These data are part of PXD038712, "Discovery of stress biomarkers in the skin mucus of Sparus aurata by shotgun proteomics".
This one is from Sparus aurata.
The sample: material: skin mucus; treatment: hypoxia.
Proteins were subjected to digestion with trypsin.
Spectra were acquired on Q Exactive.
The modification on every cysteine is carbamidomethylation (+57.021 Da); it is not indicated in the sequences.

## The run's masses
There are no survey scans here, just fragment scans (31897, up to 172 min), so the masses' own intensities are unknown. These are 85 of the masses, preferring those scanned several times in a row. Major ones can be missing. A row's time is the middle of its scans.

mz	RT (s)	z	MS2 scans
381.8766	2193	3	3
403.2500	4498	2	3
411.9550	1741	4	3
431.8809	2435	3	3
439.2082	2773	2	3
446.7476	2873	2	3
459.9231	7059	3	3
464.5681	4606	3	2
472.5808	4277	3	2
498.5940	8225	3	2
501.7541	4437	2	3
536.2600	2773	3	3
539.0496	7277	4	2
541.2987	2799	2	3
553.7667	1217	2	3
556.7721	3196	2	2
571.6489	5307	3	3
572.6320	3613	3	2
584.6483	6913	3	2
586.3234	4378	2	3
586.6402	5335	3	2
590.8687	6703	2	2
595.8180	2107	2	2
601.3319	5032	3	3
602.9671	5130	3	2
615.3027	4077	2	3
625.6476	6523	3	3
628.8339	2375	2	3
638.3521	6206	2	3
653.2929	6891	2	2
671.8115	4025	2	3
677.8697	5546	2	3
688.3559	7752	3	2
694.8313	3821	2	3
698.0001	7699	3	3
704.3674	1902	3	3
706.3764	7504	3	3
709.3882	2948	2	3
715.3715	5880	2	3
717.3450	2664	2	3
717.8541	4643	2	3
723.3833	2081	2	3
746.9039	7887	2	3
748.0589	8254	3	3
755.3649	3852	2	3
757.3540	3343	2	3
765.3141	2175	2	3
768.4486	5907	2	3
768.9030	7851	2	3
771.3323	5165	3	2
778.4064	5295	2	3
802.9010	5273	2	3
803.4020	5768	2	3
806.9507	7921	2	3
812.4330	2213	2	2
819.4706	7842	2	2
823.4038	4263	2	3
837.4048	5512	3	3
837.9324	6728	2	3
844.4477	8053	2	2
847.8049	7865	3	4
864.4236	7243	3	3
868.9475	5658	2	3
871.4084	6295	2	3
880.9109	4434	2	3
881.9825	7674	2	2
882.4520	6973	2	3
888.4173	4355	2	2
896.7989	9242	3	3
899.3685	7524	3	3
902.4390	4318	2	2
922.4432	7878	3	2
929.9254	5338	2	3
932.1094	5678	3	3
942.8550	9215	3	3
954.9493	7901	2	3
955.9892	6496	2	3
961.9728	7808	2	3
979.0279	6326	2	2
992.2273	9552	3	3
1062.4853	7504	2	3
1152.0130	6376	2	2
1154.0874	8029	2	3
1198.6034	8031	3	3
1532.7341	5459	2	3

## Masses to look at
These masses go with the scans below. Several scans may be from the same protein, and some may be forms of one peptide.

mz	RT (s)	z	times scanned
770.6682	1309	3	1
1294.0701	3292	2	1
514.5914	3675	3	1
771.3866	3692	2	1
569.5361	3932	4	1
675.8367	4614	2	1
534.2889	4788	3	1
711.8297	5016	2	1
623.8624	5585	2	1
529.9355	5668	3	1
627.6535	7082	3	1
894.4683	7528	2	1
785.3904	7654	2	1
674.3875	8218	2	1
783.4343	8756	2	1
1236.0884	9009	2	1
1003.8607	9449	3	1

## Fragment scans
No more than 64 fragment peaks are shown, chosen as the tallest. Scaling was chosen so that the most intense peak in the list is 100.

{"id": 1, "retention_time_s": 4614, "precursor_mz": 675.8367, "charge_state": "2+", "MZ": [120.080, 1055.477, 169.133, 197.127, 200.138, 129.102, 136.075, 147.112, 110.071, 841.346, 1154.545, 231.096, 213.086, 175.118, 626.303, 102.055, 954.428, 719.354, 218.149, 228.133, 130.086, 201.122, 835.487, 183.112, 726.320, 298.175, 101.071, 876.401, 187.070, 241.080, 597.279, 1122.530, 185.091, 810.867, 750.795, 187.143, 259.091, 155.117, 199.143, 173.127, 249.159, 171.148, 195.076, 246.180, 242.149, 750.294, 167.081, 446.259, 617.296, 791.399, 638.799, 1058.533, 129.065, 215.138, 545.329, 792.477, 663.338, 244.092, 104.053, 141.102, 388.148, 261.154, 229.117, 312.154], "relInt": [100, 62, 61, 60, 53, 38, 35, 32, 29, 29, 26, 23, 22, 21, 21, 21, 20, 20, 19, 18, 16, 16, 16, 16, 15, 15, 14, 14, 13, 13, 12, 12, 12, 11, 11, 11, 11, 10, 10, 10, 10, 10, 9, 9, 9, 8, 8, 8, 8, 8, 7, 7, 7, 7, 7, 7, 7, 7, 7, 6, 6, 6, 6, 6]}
Sequence: VPVTLDEYCVR (confident)
Source protein: E2 ubiquitin-conjugating enzyme (cdc34a, A0A671VIR6)
Marked peaks: 175.118 is y1 +R; 597.279 is y4 +YCV; 726.320 is y5 +E; 841.346 is y6 +D; 954.428 is y7 +L; 1055.477 is y8 +T; 1154.545 is y9 +V; 626.303 is y10^2+ +P; 197.127 is b2 +VP; 617.296 is y10-18^2+; 169.133 is a2; 298.175 is int. PVT; 102.055 is imm E; 136.075 is imm Y

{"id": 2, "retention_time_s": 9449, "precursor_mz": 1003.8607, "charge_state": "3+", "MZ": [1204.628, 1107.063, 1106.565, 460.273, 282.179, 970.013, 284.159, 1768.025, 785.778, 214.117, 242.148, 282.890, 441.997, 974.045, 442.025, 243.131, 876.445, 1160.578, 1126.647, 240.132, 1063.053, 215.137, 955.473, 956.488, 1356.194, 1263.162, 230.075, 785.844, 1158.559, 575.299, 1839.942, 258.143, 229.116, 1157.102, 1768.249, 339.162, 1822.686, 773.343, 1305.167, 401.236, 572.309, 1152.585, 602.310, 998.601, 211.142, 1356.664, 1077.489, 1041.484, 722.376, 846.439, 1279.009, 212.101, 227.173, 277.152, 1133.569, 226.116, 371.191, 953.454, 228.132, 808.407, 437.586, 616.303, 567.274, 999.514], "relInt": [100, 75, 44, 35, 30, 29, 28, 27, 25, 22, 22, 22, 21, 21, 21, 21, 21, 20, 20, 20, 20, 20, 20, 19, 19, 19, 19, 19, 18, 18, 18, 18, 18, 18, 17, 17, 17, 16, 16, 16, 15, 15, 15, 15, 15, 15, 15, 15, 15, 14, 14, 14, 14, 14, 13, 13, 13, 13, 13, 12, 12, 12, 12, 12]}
Sequence: VSLTSNPVSWVNNFGHEGLGLLLDALEK (fairly confident)
Source protein: Diaphanous related formin 2 (DIAPH2, A0A671XBV4)
Marked peaks: 460.273 is y4; 575.299 is y5 +D; 1839.942 is y17; 970.013 is y18^2+ +V; 1063.053 is y19^2+ +W; 1106.565 is y20^2+ +S; 1204.628 is y22^2+ +PV; 1305.167 is y24^2+ +SN; 401.236 is b4; 602.310 is b6 +SN; 258.143 is y2-18; 282.179 is b3-18; 228.132 is int. GLG; 284.159 is int. PVS; 1107.063 is y20^2+ M+1

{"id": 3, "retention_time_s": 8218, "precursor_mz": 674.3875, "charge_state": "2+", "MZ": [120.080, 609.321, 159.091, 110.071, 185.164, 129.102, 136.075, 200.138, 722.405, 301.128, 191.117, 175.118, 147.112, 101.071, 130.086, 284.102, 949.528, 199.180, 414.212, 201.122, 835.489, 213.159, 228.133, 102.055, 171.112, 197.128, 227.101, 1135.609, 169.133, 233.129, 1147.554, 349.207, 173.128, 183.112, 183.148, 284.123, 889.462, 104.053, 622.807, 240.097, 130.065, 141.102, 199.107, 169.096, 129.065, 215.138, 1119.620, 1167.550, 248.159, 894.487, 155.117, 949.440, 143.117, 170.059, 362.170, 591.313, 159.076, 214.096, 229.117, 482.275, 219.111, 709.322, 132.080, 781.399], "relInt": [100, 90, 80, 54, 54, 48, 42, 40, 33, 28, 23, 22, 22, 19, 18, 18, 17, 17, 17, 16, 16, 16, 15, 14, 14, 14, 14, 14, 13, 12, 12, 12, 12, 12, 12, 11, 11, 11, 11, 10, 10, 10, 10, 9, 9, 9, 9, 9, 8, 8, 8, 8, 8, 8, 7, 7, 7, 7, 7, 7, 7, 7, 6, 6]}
Sequence: LVWNLLPYTTK (confident)
Source protein: Signal transducer and activator of transcription (LOC115571114, A0A671V3S9)
Marked peaks: 147.112 is y1 +K; 248.159 is y2 +T; 349.207 is y3 +T; 609.321 is y5 +PY; 722.405 is y6 +L; 835.489 is y7 +L; 949.528 is y8 +N; 1135.609 is y9 +W; 213.159 is b2 +LV; 129.102 is y1-18; 130.086 is y1-17; 591.313 is y5-18; 185.164 is a2; 362.170 is int. PYT; 414.212 is int. WNL; 136.075 is imm Y; 159.091 is imm W

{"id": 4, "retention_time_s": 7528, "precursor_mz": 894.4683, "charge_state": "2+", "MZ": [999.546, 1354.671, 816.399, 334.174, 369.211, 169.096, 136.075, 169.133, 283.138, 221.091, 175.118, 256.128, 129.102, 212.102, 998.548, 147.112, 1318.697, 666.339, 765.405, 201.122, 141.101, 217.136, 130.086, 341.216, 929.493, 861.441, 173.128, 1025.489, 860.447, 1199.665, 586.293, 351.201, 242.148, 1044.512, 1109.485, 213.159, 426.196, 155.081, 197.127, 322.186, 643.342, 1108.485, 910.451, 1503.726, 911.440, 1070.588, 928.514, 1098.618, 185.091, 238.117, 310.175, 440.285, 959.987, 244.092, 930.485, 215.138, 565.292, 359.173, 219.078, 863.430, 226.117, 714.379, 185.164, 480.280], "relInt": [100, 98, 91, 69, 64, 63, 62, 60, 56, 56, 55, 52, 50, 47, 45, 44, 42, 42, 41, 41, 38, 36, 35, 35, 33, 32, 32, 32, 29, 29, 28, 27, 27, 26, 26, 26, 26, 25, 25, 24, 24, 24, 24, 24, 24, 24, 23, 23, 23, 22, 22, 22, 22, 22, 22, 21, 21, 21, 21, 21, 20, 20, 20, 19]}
Sequence: LMNETTAVTLAYGIYK (fairly confident)
Source protein: Heat shock protein 4a (HSPA4, A0A671TS23)
Marked peaks: 147.112 is y1 +K; 310.175 is y2 +Y; 480.280 is y4 +GI; 643.342 is y5 +Y; 714.379 is y6 +A; 928.514 is y8 +TL; 1098.618 is y10 +AV; 1199.665 is y11 +T; 359.173 is b3 +LMN; 129.102 is y1-18; 130.086 is y1-17; 217.136 is a2; 136.075 is imm Y

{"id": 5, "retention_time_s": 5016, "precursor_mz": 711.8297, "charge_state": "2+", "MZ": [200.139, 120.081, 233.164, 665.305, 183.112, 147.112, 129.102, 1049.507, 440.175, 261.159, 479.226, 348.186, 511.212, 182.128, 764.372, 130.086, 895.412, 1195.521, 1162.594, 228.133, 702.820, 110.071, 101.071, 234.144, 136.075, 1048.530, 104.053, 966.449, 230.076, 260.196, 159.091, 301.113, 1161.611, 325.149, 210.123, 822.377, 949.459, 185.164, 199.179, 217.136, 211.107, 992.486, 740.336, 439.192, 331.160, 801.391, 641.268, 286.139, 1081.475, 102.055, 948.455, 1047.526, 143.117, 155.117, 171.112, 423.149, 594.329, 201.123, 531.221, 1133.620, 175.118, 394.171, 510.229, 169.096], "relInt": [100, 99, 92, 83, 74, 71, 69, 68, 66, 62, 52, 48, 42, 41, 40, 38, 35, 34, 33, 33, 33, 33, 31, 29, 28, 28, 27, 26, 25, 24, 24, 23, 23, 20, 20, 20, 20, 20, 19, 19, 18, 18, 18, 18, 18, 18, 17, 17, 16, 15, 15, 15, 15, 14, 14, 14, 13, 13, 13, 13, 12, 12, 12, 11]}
Sequence: QVNDAMVWMNSK (confident)
Source protein: Heat shock protein 4a (HSPA4, A0A671TS23)
Marked peaks: 147.112 is y1 +K; 234.144 is y2 +S; 348.186 is y3 +N; 479.226 is y4 +M; 665.305 is y5 +W; 764.372 is y6 +V; 895.412 is y7 +M; 966.449 is y8 +A; 1081.475 is y9 +D; 1195.521 is y10 +N; 228.133 is b2 +QV; 129.102 is y1-18; 130.086 is y1-17; 331.160 is y3-17; 210.123 is b2-18; 211.107 is b2-17; 325.149 is b3-17; 439.192 is b4-18; 440.175 is b4-17; 510.229 is b5-18; 511.212 is b5-17; 641.268 is b6-18; 740.336 is b7-18; 101.071 is a1; 200.139 is a2; 702.820 is parent-18^2+; 230.076 is int. ND; 301.113 is int. NDA; 104.053 is imm M; 159.091 is imm W

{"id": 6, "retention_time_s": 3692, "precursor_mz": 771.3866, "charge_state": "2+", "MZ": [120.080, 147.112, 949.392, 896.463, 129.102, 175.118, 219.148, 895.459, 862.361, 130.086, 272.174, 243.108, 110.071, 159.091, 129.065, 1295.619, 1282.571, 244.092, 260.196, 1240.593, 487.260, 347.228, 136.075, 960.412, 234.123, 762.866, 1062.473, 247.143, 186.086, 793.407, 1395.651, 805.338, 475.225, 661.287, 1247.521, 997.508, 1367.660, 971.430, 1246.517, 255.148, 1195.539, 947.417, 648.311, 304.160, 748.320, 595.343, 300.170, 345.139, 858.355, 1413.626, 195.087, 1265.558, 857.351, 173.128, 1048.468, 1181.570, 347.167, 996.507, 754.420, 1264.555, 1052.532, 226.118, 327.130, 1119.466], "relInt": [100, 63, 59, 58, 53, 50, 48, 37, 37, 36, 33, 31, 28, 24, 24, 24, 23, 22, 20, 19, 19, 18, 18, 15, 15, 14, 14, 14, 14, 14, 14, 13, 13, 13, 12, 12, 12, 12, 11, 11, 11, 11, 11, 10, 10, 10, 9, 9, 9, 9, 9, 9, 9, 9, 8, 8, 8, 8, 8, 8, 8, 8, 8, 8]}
Sequence: FVNEADRDTFSLK (confident)
Source protein: Heat shock protein 4a (HSPA4, A0A671TS23)
Marked peaks: 147.112 is y1 +K; 260.196 is y2 +L; 347.228 is y3 +S; 595.343 is y5 +TF; 1052.532 is y9; 1181.570 is y10 +E; 1295.619 is y11 +N; 648.311 is y11^2+; 247.143 is b2 +FV; 947.417 is b8; 1048.468 is b9 +T; 1195.539 is b10 +F; 1282.571 is b11 +S; 1395.651 is b12 +L; 129.102 is y1-18; 130.086 is y1-17; 1264.555 is b11-18; 219.148 is a2; 1367.660 is a12; 762.866 is parent-17^2+; 120.080 is imm F; 1265.558 is b11-18 M+1
Likely co-fragmented peptide: GANFGGTDHGGFQISGGSGEQGDR (3+), giving 129.065 is b2; 175.118 is y1; 243.108 is b3; 347.167 is y3; 475.225 is y4; 661.287 is y6; 748.320 is y7; 805.338 is y8; 857.351 is b9; 862.361 is y9; 949.392 is y10; 1062.473 is y11; 1246.517 is b13

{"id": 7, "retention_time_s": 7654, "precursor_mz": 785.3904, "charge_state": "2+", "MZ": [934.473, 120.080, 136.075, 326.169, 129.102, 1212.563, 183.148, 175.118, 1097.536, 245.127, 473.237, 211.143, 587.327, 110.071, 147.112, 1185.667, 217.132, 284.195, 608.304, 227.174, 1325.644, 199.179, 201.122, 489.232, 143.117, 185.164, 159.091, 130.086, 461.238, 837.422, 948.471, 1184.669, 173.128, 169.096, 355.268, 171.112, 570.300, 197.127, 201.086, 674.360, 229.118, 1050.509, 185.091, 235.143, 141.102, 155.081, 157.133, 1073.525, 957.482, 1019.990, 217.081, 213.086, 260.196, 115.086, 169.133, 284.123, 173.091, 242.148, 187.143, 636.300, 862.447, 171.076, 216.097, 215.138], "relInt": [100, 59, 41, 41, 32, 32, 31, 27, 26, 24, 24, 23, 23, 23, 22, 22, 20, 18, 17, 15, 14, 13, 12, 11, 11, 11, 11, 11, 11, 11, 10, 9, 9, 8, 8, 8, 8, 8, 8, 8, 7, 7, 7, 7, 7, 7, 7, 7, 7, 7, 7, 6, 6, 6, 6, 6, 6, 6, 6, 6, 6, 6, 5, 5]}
Sequence: FPIDYPYSPPAFR (confident)
Source protein: E2 ubiquitin-conjugating enzyme (cdc34a, A0A671VIR6)
Marked peaks: 175.118 is y1 +R; 587.327 is y5; 674.360 is y6 +S; 837.422 is y7 +Y; 934.473 is y8 +P; 1097.536 is y9 +Y; 1212.563 is y10 +D; 1325.644 is y11 +I; 245.127 is b2 +FP; 473.237 is b4 +ID; 636.300 is b5 +Y; 570.300 is y5-17; 217.132 is a2; 608.304 is a5; 141.102 is int. PA-28; 169.096 is int. PA; 183.148 is int. PI-28; 185.091 is int. SP; 201.122 is int. ID-28; 211.143 is int. PI; 229.118 is int. ID; 326.169 is int. PID; 489.232 is int. PIDY; 120.080 is imm F; 136.075 is imm Y

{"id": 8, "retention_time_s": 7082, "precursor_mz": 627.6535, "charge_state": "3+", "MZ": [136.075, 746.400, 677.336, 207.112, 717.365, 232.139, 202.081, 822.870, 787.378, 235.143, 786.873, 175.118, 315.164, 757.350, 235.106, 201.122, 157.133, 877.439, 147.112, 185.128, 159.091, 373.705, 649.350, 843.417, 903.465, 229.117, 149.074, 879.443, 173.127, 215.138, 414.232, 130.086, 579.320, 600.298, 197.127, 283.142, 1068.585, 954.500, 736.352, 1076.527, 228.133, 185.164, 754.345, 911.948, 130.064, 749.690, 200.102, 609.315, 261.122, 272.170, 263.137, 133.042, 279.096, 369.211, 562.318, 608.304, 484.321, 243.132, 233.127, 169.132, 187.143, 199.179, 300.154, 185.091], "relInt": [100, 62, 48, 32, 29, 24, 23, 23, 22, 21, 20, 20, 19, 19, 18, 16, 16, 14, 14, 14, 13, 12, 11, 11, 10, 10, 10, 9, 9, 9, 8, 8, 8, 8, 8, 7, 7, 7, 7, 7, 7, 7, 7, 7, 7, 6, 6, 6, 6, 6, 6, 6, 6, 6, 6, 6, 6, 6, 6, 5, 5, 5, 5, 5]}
Sequence: SNLVYDLAQMPSGSTGIK (confident)
Source protein: Heat shock protein 4a (HSPA4, A0A671TS23)
Marked peaks: 147.112 is y1 +K; 562.318 is y6; 649.350 is y7 +S; 746.400 is y8 +P; 373.705 is y8^2+; 877.439 is y9 +M; 1076.527 is y11 +AQ; 202.081 is b2 +SN; 315.164 is b3 +L; 414.232 is b4 +V; 130.086 is y1-17; 201.122 is y4-17^2+; 300.154 is int. DLA; 136.075 is imm Y

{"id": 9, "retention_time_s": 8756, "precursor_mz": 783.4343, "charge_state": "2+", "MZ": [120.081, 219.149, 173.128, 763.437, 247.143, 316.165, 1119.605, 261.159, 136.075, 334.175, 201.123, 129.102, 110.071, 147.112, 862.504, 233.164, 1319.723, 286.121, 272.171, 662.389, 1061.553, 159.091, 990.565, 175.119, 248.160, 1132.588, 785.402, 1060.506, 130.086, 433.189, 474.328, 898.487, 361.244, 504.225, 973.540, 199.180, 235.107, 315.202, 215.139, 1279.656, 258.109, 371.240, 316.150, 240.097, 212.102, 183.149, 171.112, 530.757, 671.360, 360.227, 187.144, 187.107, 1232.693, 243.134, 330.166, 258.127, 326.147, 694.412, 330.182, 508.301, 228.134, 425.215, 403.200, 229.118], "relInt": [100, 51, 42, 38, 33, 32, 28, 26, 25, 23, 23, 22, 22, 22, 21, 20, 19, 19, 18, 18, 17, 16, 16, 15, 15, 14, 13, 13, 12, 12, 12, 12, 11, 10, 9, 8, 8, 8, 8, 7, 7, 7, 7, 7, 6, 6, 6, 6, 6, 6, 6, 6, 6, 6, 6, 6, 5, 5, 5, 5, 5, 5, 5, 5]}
Sequence: VFSIEQVTGMLLTK (confident)
Source protein: Heat shock protein 4a (HSPA4, A0A671TS23)
Marked peaks: 147.112 is y1 +K; 248.160 is y2 +T; 361.244 is y3 +L; 474.328 is y4 +L; 662.389 is y6 +GM; 763.437 is y7 +T; 862.504 is y8 +V; 990.565 is y9 +Q; 1119.605 is y10 +E; 1232.693 is y11 +I; 1319.723 is y12 +S; 247.143 is b2 +VF; 334.175 is b3 +S; 129.102 is y1-18; 130.086 is y1-17; 973.540 is y9-17; 316.165 is b3-18; 219.149 is a2; 173.128 is int. SI-28; 187.144 is int. LT-28; 201.123 is int. SI; 215.139 is int. LT; 228.134 is int. QV; 235.107 is int. FS; 240.097 is int. EQ-18; 243.134 is int. IE; 258.109 is int. EQ; 330.166 is int. SIE; 403.200 is int. TGML; 120.081 is imm F

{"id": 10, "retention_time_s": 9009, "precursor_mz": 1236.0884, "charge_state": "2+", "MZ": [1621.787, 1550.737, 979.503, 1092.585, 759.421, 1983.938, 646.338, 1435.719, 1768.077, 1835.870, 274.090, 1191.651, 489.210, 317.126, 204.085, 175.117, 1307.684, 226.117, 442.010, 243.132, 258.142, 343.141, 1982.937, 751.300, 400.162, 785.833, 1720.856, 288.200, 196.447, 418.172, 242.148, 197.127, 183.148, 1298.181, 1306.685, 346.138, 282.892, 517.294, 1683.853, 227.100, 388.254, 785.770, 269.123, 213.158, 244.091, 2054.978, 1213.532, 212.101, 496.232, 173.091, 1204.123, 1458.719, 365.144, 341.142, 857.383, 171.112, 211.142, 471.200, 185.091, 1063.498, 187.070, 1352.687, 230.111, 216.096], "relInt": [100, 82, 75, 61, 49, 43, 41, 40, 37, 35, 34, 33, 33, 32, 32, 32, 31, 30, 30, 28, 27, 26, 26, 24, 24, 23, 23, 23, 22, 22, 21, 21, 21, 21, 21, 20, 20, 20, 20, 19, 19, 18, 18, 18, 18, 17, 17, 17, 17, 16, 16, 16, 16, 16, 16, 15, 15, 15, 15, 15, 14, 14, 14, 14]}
Sequence: MGQTAFDVADEDVLGYLEELQK (confident)
Source protein: Protein phosphatase 1 regulatory subunit (PPP1R12A, A0A671XEX0)
Marked peaks: 388.254 is y3 +LQK; 517.294 is y4 +E; 646.338 is y5 +E; 759.421 is y6 +L; 979.503 is y8 +GY; 1092.585 is y9 +L; 1191.651 is y10 +V; 1306.685 is y11 +D; 1435.719 is y12 +E; 1550.737 is y13 +D; 1621.787 is y14 +A; 1720.856 is y15 +V; 1835.870 is y16 +D; 1982.937 is y17 +F; 317.126 is b3 +MGQ; 418.172 is b4 +T; 489.210 is b5 +A; 751.300 is b7 +FD; 258.142 is y2-17; 400.162 is b4-18; 471.200 is b5-18; 171.112 is int. VA; 173.091 is int. TA; 187.070 is int. AD; 212.101 is int. QT-18; 213.158 is int. VL; 230.111 is int. QT; 242.148 is int. LQ; 243.132 is int. LE; 1307.684 is y11 M+1; 1983.938 is y17 M+1

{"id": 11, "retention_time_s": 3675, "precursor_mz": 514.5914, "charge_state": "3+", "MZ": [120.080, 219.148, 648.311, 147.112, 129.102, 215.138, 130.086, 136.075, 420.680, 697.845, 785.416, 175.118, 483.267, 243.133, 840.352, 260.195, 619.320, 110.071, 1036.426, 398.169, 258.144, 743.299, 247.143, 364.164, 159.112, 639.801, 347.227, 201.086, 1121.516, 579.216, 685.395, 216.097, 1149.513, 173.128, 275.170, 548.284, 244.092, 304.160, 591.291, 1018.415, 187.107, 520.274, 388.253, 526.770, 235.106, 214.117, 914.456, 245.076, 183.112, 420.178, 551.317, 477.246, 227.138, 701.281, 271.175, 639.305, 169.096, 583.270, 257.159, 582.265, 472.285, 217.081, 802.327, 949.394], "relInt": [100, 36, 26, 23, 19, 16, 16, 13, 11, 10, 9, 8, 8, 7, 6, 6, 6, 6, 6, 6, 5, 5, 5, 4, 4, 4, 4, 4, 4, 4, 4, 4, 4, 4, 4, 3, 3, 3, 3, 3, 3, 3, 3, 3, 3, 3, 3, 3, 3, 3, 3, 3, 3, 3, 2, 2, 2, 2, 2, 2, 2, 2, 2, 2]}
Same neutral mass as scan 6, at another charge and at about the same time. Shared peaks include scan 6's b2, y1, y2, y3 and y11^2+.
Sequence: FVNEADRDTFSLK (confident)
Source protein: Heat shock protein 4a (HSPA4, A0A671TS23)
Marked peaks: 147.112 is y1 +K; 260.195 is y2 +L; 347.227 is y3 +S; 526.770 is y9^2+; 591.291 is y10^2+ +E; 648.311 is y11^2+ +N; 697.845 is y12^2+ +V; 247.143 is b2 +FV; 129.102 is y1-18; 130.086 is y1-17; 639.305 is y11-18^2+; 639.801 is y11-17^2+; 219.148 is a2; 201.086 is int. EA; 214.117 is int. VN; 216.097 is int. NE-28; 217.081 is int. DT; 235.106 is int. FS; 244.092 is int. NE; 120.080 is imm F
Likely co-fragmented peptide: LESFYIQK (2+), giving 243.133 is b2; 275.170 is y2; 388.253 is y3; 551.317 is y4; 785.416 is y6; 914.456 is y7

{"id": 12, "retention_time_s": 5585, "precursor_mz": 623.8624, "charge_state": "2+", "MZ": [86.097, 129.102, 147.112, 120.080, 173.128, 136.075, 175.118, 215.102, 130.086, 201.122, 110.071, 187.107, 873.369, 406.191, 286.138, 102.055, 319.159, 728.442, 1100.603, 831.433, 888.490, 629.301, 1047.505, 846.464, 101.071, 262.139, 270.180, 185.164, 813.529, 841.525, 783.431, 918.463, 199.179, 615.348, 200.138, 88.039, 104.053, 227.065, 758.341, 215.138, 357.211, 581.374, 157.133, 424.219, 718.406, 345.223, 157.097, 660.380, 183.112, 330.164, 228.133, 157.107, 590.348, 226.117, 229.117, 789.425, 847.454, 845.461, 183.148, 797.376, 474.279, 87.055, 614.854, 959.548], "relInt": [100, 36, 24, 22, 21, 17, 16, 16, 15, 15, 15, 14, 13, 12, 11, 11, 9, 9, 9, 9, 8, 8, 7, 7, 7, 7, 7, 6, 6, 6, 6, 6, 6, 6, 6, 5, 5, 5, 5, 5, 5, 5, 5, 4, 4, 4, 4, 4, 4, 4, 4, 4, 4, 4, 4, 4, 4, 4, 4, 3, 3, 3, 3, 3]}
Sequence: RLPLTFLSGDK (confident)
Source protein: N-alpha-acetyltransferase 15, NatA auxiliary subunit (NAA15, A0A671YSV6)
Marked peaks: 147.112 is y1 +K; 262.139 is y2 +D; 319.159 is y3 +G; 406.191 is y4 +S; 581.374 is b5; 728.442 is b6 +F; 841.525 is b7 +L; 1100.603 is b10 +SGD; 129.102 is y1-18; 130.086 is y1-17; 813.529 is a7; 614.854 is parent-18^2+; 615.348 is parent-17^2+; 86.097 is imm L/I; 88.039 is imm D; 120.080 is imm F

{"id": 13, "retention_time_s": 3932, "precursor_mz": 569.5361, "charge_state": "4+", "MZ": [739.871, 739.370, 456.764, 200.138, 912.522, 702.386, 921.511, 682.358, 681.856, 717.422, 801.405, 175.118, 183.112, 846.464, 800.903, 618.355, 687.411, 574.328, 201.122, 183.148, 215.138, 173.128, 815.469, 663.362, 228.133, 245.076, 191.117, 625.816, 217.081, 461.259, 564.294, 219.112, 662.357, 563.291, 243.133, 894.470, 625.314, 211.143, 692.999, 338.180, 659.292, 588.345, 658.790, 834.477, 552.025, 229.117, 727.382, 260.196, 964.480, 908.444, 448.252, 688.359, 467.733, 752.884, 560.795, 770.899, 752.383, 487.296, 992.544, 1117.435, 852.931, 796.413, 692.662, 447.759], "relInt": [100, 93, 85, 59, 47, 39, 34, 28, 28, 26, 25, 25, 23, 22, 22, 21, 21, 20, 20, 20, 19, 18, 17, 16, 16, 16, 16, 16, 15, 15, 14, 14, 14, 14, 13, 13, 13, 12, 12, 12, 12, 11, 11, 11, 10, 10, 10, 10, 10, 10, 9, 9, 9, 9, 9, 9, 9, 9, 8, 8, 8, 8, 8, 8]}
Sequence: AKDEQYSHLDELEVTRVDK (fairly confident)
Source protein: Heat shock protein 4a (HSPA4, A0A671TS23)
Marked peaks: 618.355 is y5; 717.422 is y6 +V; 846.464 is y7 +E; 727.382 is y12^2+; 770.899 is y13^2+ +S; 692.662 is y17^3+; 200.138 is b2 +AK; 658.790 is b11^2+; 183.112 is b2-17; 659.292 is b11^2+ M+1; 692.999 is y17^3+ M+1
Likely co-fragmented peptide: GGIPLNTGAALR (2+), giving 175.118 is y1; 228.133 is b3; 487.296 is y5; 588.345 is y6; 702.386 is y7; 815.469 is y8; 912.522 is y9

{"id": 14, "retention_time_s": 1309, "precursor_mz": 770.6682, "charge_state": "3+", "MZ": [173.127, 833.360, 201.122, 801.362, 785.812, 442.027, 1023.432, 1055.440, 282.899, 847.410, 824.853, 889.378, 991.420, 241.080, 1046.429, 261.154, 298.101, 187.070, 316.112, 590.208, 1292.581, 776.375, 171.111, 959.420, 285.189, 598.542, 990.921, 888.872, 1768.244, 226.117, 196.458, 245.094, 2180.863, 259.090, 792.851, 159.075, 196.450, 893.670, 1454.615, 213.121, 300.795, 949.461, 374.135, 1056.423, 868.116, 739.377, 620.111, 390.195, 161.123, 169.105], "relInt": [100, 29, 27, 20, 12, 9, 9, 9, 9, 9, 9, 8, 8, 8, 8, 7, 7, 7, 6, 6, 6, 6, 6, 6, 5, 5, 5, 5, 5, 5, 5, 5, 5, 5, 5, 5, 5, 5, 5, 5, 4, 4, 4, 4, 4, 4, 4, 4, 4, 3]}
Sequence: TVEGEEPM(ox)ETDQTAKEEENK (fairly confident)
Source protein: Heat shock protein 4a (HSPA4, A0A671TS23)
Marked peaks: 261.154 is y2 +NK; 390.195 is y3 +E; 776.375 is y6 +KEE; 847.410 is y7 +A; 1292.581 is y11; 833.360 is y14^2+ +PM(ox)E; 990.921 is y17^2+ +GEE; 1055.440 is y18^2+ +E; 201.122 is b2 +TV; 801.362 is y14-64^2+; 824.853 is y14-17^2+; 888.872 is y15-18^2+; 889.378 is y15-17^2+; 1023.432 is y18-64^2+; 1046.429 is y18-18^2+; 173.127 is a2; 159.075 is int. EG-28; 187.070 is int. EG; 241.080 is int. EE-18; 245.094 is int. PM(ox); 259.090 is int. EE; 298.101 is int. EGE-18; 316.112 is int. EGE; 374.135 is int. EPM(ox); 590.208 is int. PM(ox)ETD; 991.420 is y17^2+ M+1

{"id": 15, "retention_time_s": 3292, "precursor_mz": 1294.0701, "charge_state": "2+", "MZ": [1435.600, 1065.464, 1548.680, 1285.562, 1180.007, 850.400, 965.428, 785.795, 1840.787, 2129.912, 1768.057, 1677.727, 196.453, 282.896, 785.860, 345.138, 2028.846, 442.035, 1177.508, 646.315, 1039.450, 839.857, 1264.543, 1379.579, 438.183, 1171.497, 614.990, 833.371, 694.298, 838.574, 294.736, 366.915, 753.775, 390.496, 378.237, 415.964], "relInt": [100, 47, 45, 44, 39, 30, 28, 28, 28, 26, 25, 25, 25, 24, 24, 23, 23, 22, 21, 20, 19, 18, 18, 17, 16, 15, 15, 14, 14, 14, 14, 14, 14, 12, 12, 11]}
Sequence: IDSAATSTYEIGNSPDDRGQACMK (confident)
Source protein: Low molecular weight phosphotyrosine protein phosphatase (ACP1, A0A671XJT3)
Marked peaks: 438.183 is y3 +CMK; 694.298 is y6 +GQA; 850.400 is y7 +R; 965.428 is y8 +D; 1177.508 is y10 +PD; 1264.543 is y11 +S; 1435.600 is y13 +GN; 1548.680 is y14 +I; 1677.727 is y15 +E; 1840.787 is y16 +Y; 2028.846 is y18 +ST; 2129.912 is y19 +T; 1065.464 is y19^2+; 1180.007 is y22^2+ +SAA; 1039.450 is b10; 833.371 is y7-17; 1171.497 is y22-17^2+; 1285.562 is parent-17^2+; 345.138 is int. DSAA

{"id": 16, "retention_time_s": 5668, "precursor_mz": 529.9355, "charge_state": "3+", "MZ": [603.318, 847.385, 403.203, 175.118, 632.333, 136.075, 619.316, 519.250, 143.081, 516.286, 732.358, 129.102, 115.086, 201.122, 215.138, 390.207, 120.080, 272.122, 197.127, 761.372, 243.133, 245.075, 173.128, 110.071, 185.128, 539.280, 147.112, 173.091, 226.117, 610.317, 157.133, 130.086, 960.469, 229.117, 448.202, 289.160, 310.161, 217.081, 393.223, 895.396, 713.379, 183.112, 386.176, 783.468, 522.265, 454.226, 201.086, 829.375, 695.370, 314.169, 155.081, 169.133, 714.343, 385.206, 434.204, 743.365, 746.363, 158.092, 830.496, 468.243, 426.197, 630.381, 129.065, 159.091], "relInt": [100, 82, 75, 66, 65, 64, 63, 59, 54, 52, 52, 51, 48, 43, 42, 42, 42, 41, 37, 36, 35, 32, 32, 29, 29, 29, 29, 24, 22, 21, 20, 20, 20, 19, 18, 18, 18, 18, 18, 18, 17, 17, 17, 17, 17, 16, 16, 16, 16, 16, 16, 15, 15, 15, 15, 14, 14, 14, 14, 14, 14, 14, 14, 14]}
Sequence: AAELATALDESLNNR (confident)
Source protein: N-alpha-acetyltransferase 15, NatA auxiliary subunit (NAA15, A0A671YSV6)
Marked peaks: 175.118 is y1 +R; 289.160 is y2 +N; 403.203 is y3 +N; 516.286 is y4 +L; 603.318 is y5 +S; 732.358 is y6 +E; 847.385 is y7 +D; 960.469 is y8 +L; 143.081 is b2 +AA; 272.122 is b3 +E; 385.206 is b4 +L; 158.092 is y1-17; 386.176 is y3-17; 714.343 is y6-18; 829.375 is y7-18; 539.280 is b6-18; 610.317 is b7-18; 115.086 is a2; 314.169 is int. AEL
Likely co-fragmented peptide: QIQTLEIELESQR (3+), giving 390.207 is y3; 519.250 is y4; 632.333 is y5; 713.379 is b6; 761.372 is y6

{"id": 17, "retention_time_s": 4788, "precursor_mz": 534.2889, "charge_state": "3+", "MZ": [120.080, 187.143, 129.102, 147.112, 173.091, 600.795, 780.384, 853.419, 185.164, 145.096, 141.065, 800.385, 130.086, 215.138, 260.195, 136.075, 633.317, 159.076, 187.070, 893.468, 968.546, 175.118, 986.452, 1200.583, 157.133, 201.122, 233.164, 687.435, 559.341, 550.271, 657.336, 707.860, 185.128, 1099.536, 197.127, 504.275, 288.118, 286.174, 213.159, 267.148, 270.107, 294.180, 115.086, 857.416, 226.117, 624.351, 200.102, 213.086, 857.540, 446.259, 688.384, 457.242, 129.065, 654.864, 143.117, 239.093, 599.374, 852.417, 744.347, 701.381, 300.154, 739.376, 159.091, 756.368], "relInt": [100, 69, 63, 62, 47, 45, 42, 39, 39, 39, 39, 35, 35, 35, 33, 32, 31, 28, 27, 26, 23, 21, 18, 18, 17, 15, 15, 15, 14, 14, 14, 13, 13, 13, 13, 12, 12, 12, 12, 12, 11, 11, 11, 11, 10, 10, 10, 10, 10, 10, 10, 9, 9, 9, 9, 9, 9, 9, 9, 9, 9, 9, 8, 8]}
Sequence: AQLRDTDLELADLK (confident)
Source protein: Protein phosphatase 1 regulatory subunit (PPP1R12A, A0A671XEX0)
Marked peaks: 147.112 is y1 +K; 260.195 is y2 +L; 446.259 is y4 +AD; 559.341 is y5 +L; 688.384 is y6 +E; 701.381 is y12^2+; 200.102 is b2 +AQ; 800.385 is b7; 457.242 is b8^2+ +L; 129.102 is y1-18; 130.086 is y1-17
Likely co-fragmented peptide: ADTLTLEERDYFK (3+), giving 187.070 is b2; 288.118 is b3; 294.180 is y2; 857.416 is y6; 986.452 is y7; 1099.536 is y8; 1200.583 is y9

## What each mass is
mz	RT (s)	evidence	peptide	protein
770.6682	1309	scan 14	TVEGEEPM(ox)ETDQTAKEEENK	HSPA4
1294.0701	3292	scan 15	IDSAATSTYEIGNSPDDRGQACMK	ACP1
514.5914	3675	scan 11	FVNEADRDTFSLK	HSPA4
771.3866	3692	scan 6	FVNEADRDTFSLK	HSPA4
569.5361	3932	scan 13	AKDEQYSHLDELEVTRVDK	HSPA4
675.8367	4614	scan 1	VPVTLDEYCVR	cdc34a
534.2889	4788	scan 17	AQLRDTDLELADLK	PPP1R12A
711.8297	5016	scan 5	QVNDAMVWMNSK	HSPA4
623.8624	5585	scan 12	RLPLTFLSGDK	NAA15
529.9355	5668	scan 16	AAELATALDESLNNR	NAA15
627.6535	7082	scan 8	SNLVYDLAQMPSGSTGIK	HSPA4
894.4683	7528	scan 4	LMNETTAVTLAYGIYK	HSPA4
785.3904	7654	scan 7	FPIDYPYSPPAFR	cdc34a
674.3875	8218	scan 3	LVWNLLPYTTK	Signal transducer and activator of transcription (A0A671V3S9)
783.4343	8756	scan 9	VFSIEQVTGMLLTK	HSPA4
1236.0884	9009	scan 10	MGQTAFDVADEDVLGYLEELQK	PPP1R12A
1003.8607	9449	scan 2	VSLTSNPVSWVNNFGHEGLGLLLDALEK	DIAPH2

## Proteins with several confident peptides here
- Scans 1 and 7: 2 peptides of E2 ubiquitin-conjugating enzyme (cdc34a, A0A671VIR6). These scans cover residues 66-78 and 185-195 of its 243 residues.
- Scans 4, 5, 6, 8, 9, 11, 13 and 14: 7 peptides of Heat shock protein 4a (HSPA4, A0A671TS23). These scans cover residues 85-102, 111-124, 170-185, 503-522, 637-649 and 716-746 of its 837 residues.
- Scans 10 and 17: 2 peptides of Protein phosphatase 1 regulatory subunit (PPP1R12A, A0A671XEX0). These scans cover residues 264-285 and 989-1002 of its 1071 residues.
- Scans 12 and 16: 2 peptides of N-alpha-acetyltransferase 15, NatA auxiliary subunit (NAA15, A0A671YSV6). These scans cover residues 333-343 and 820-834 of its 926 residues.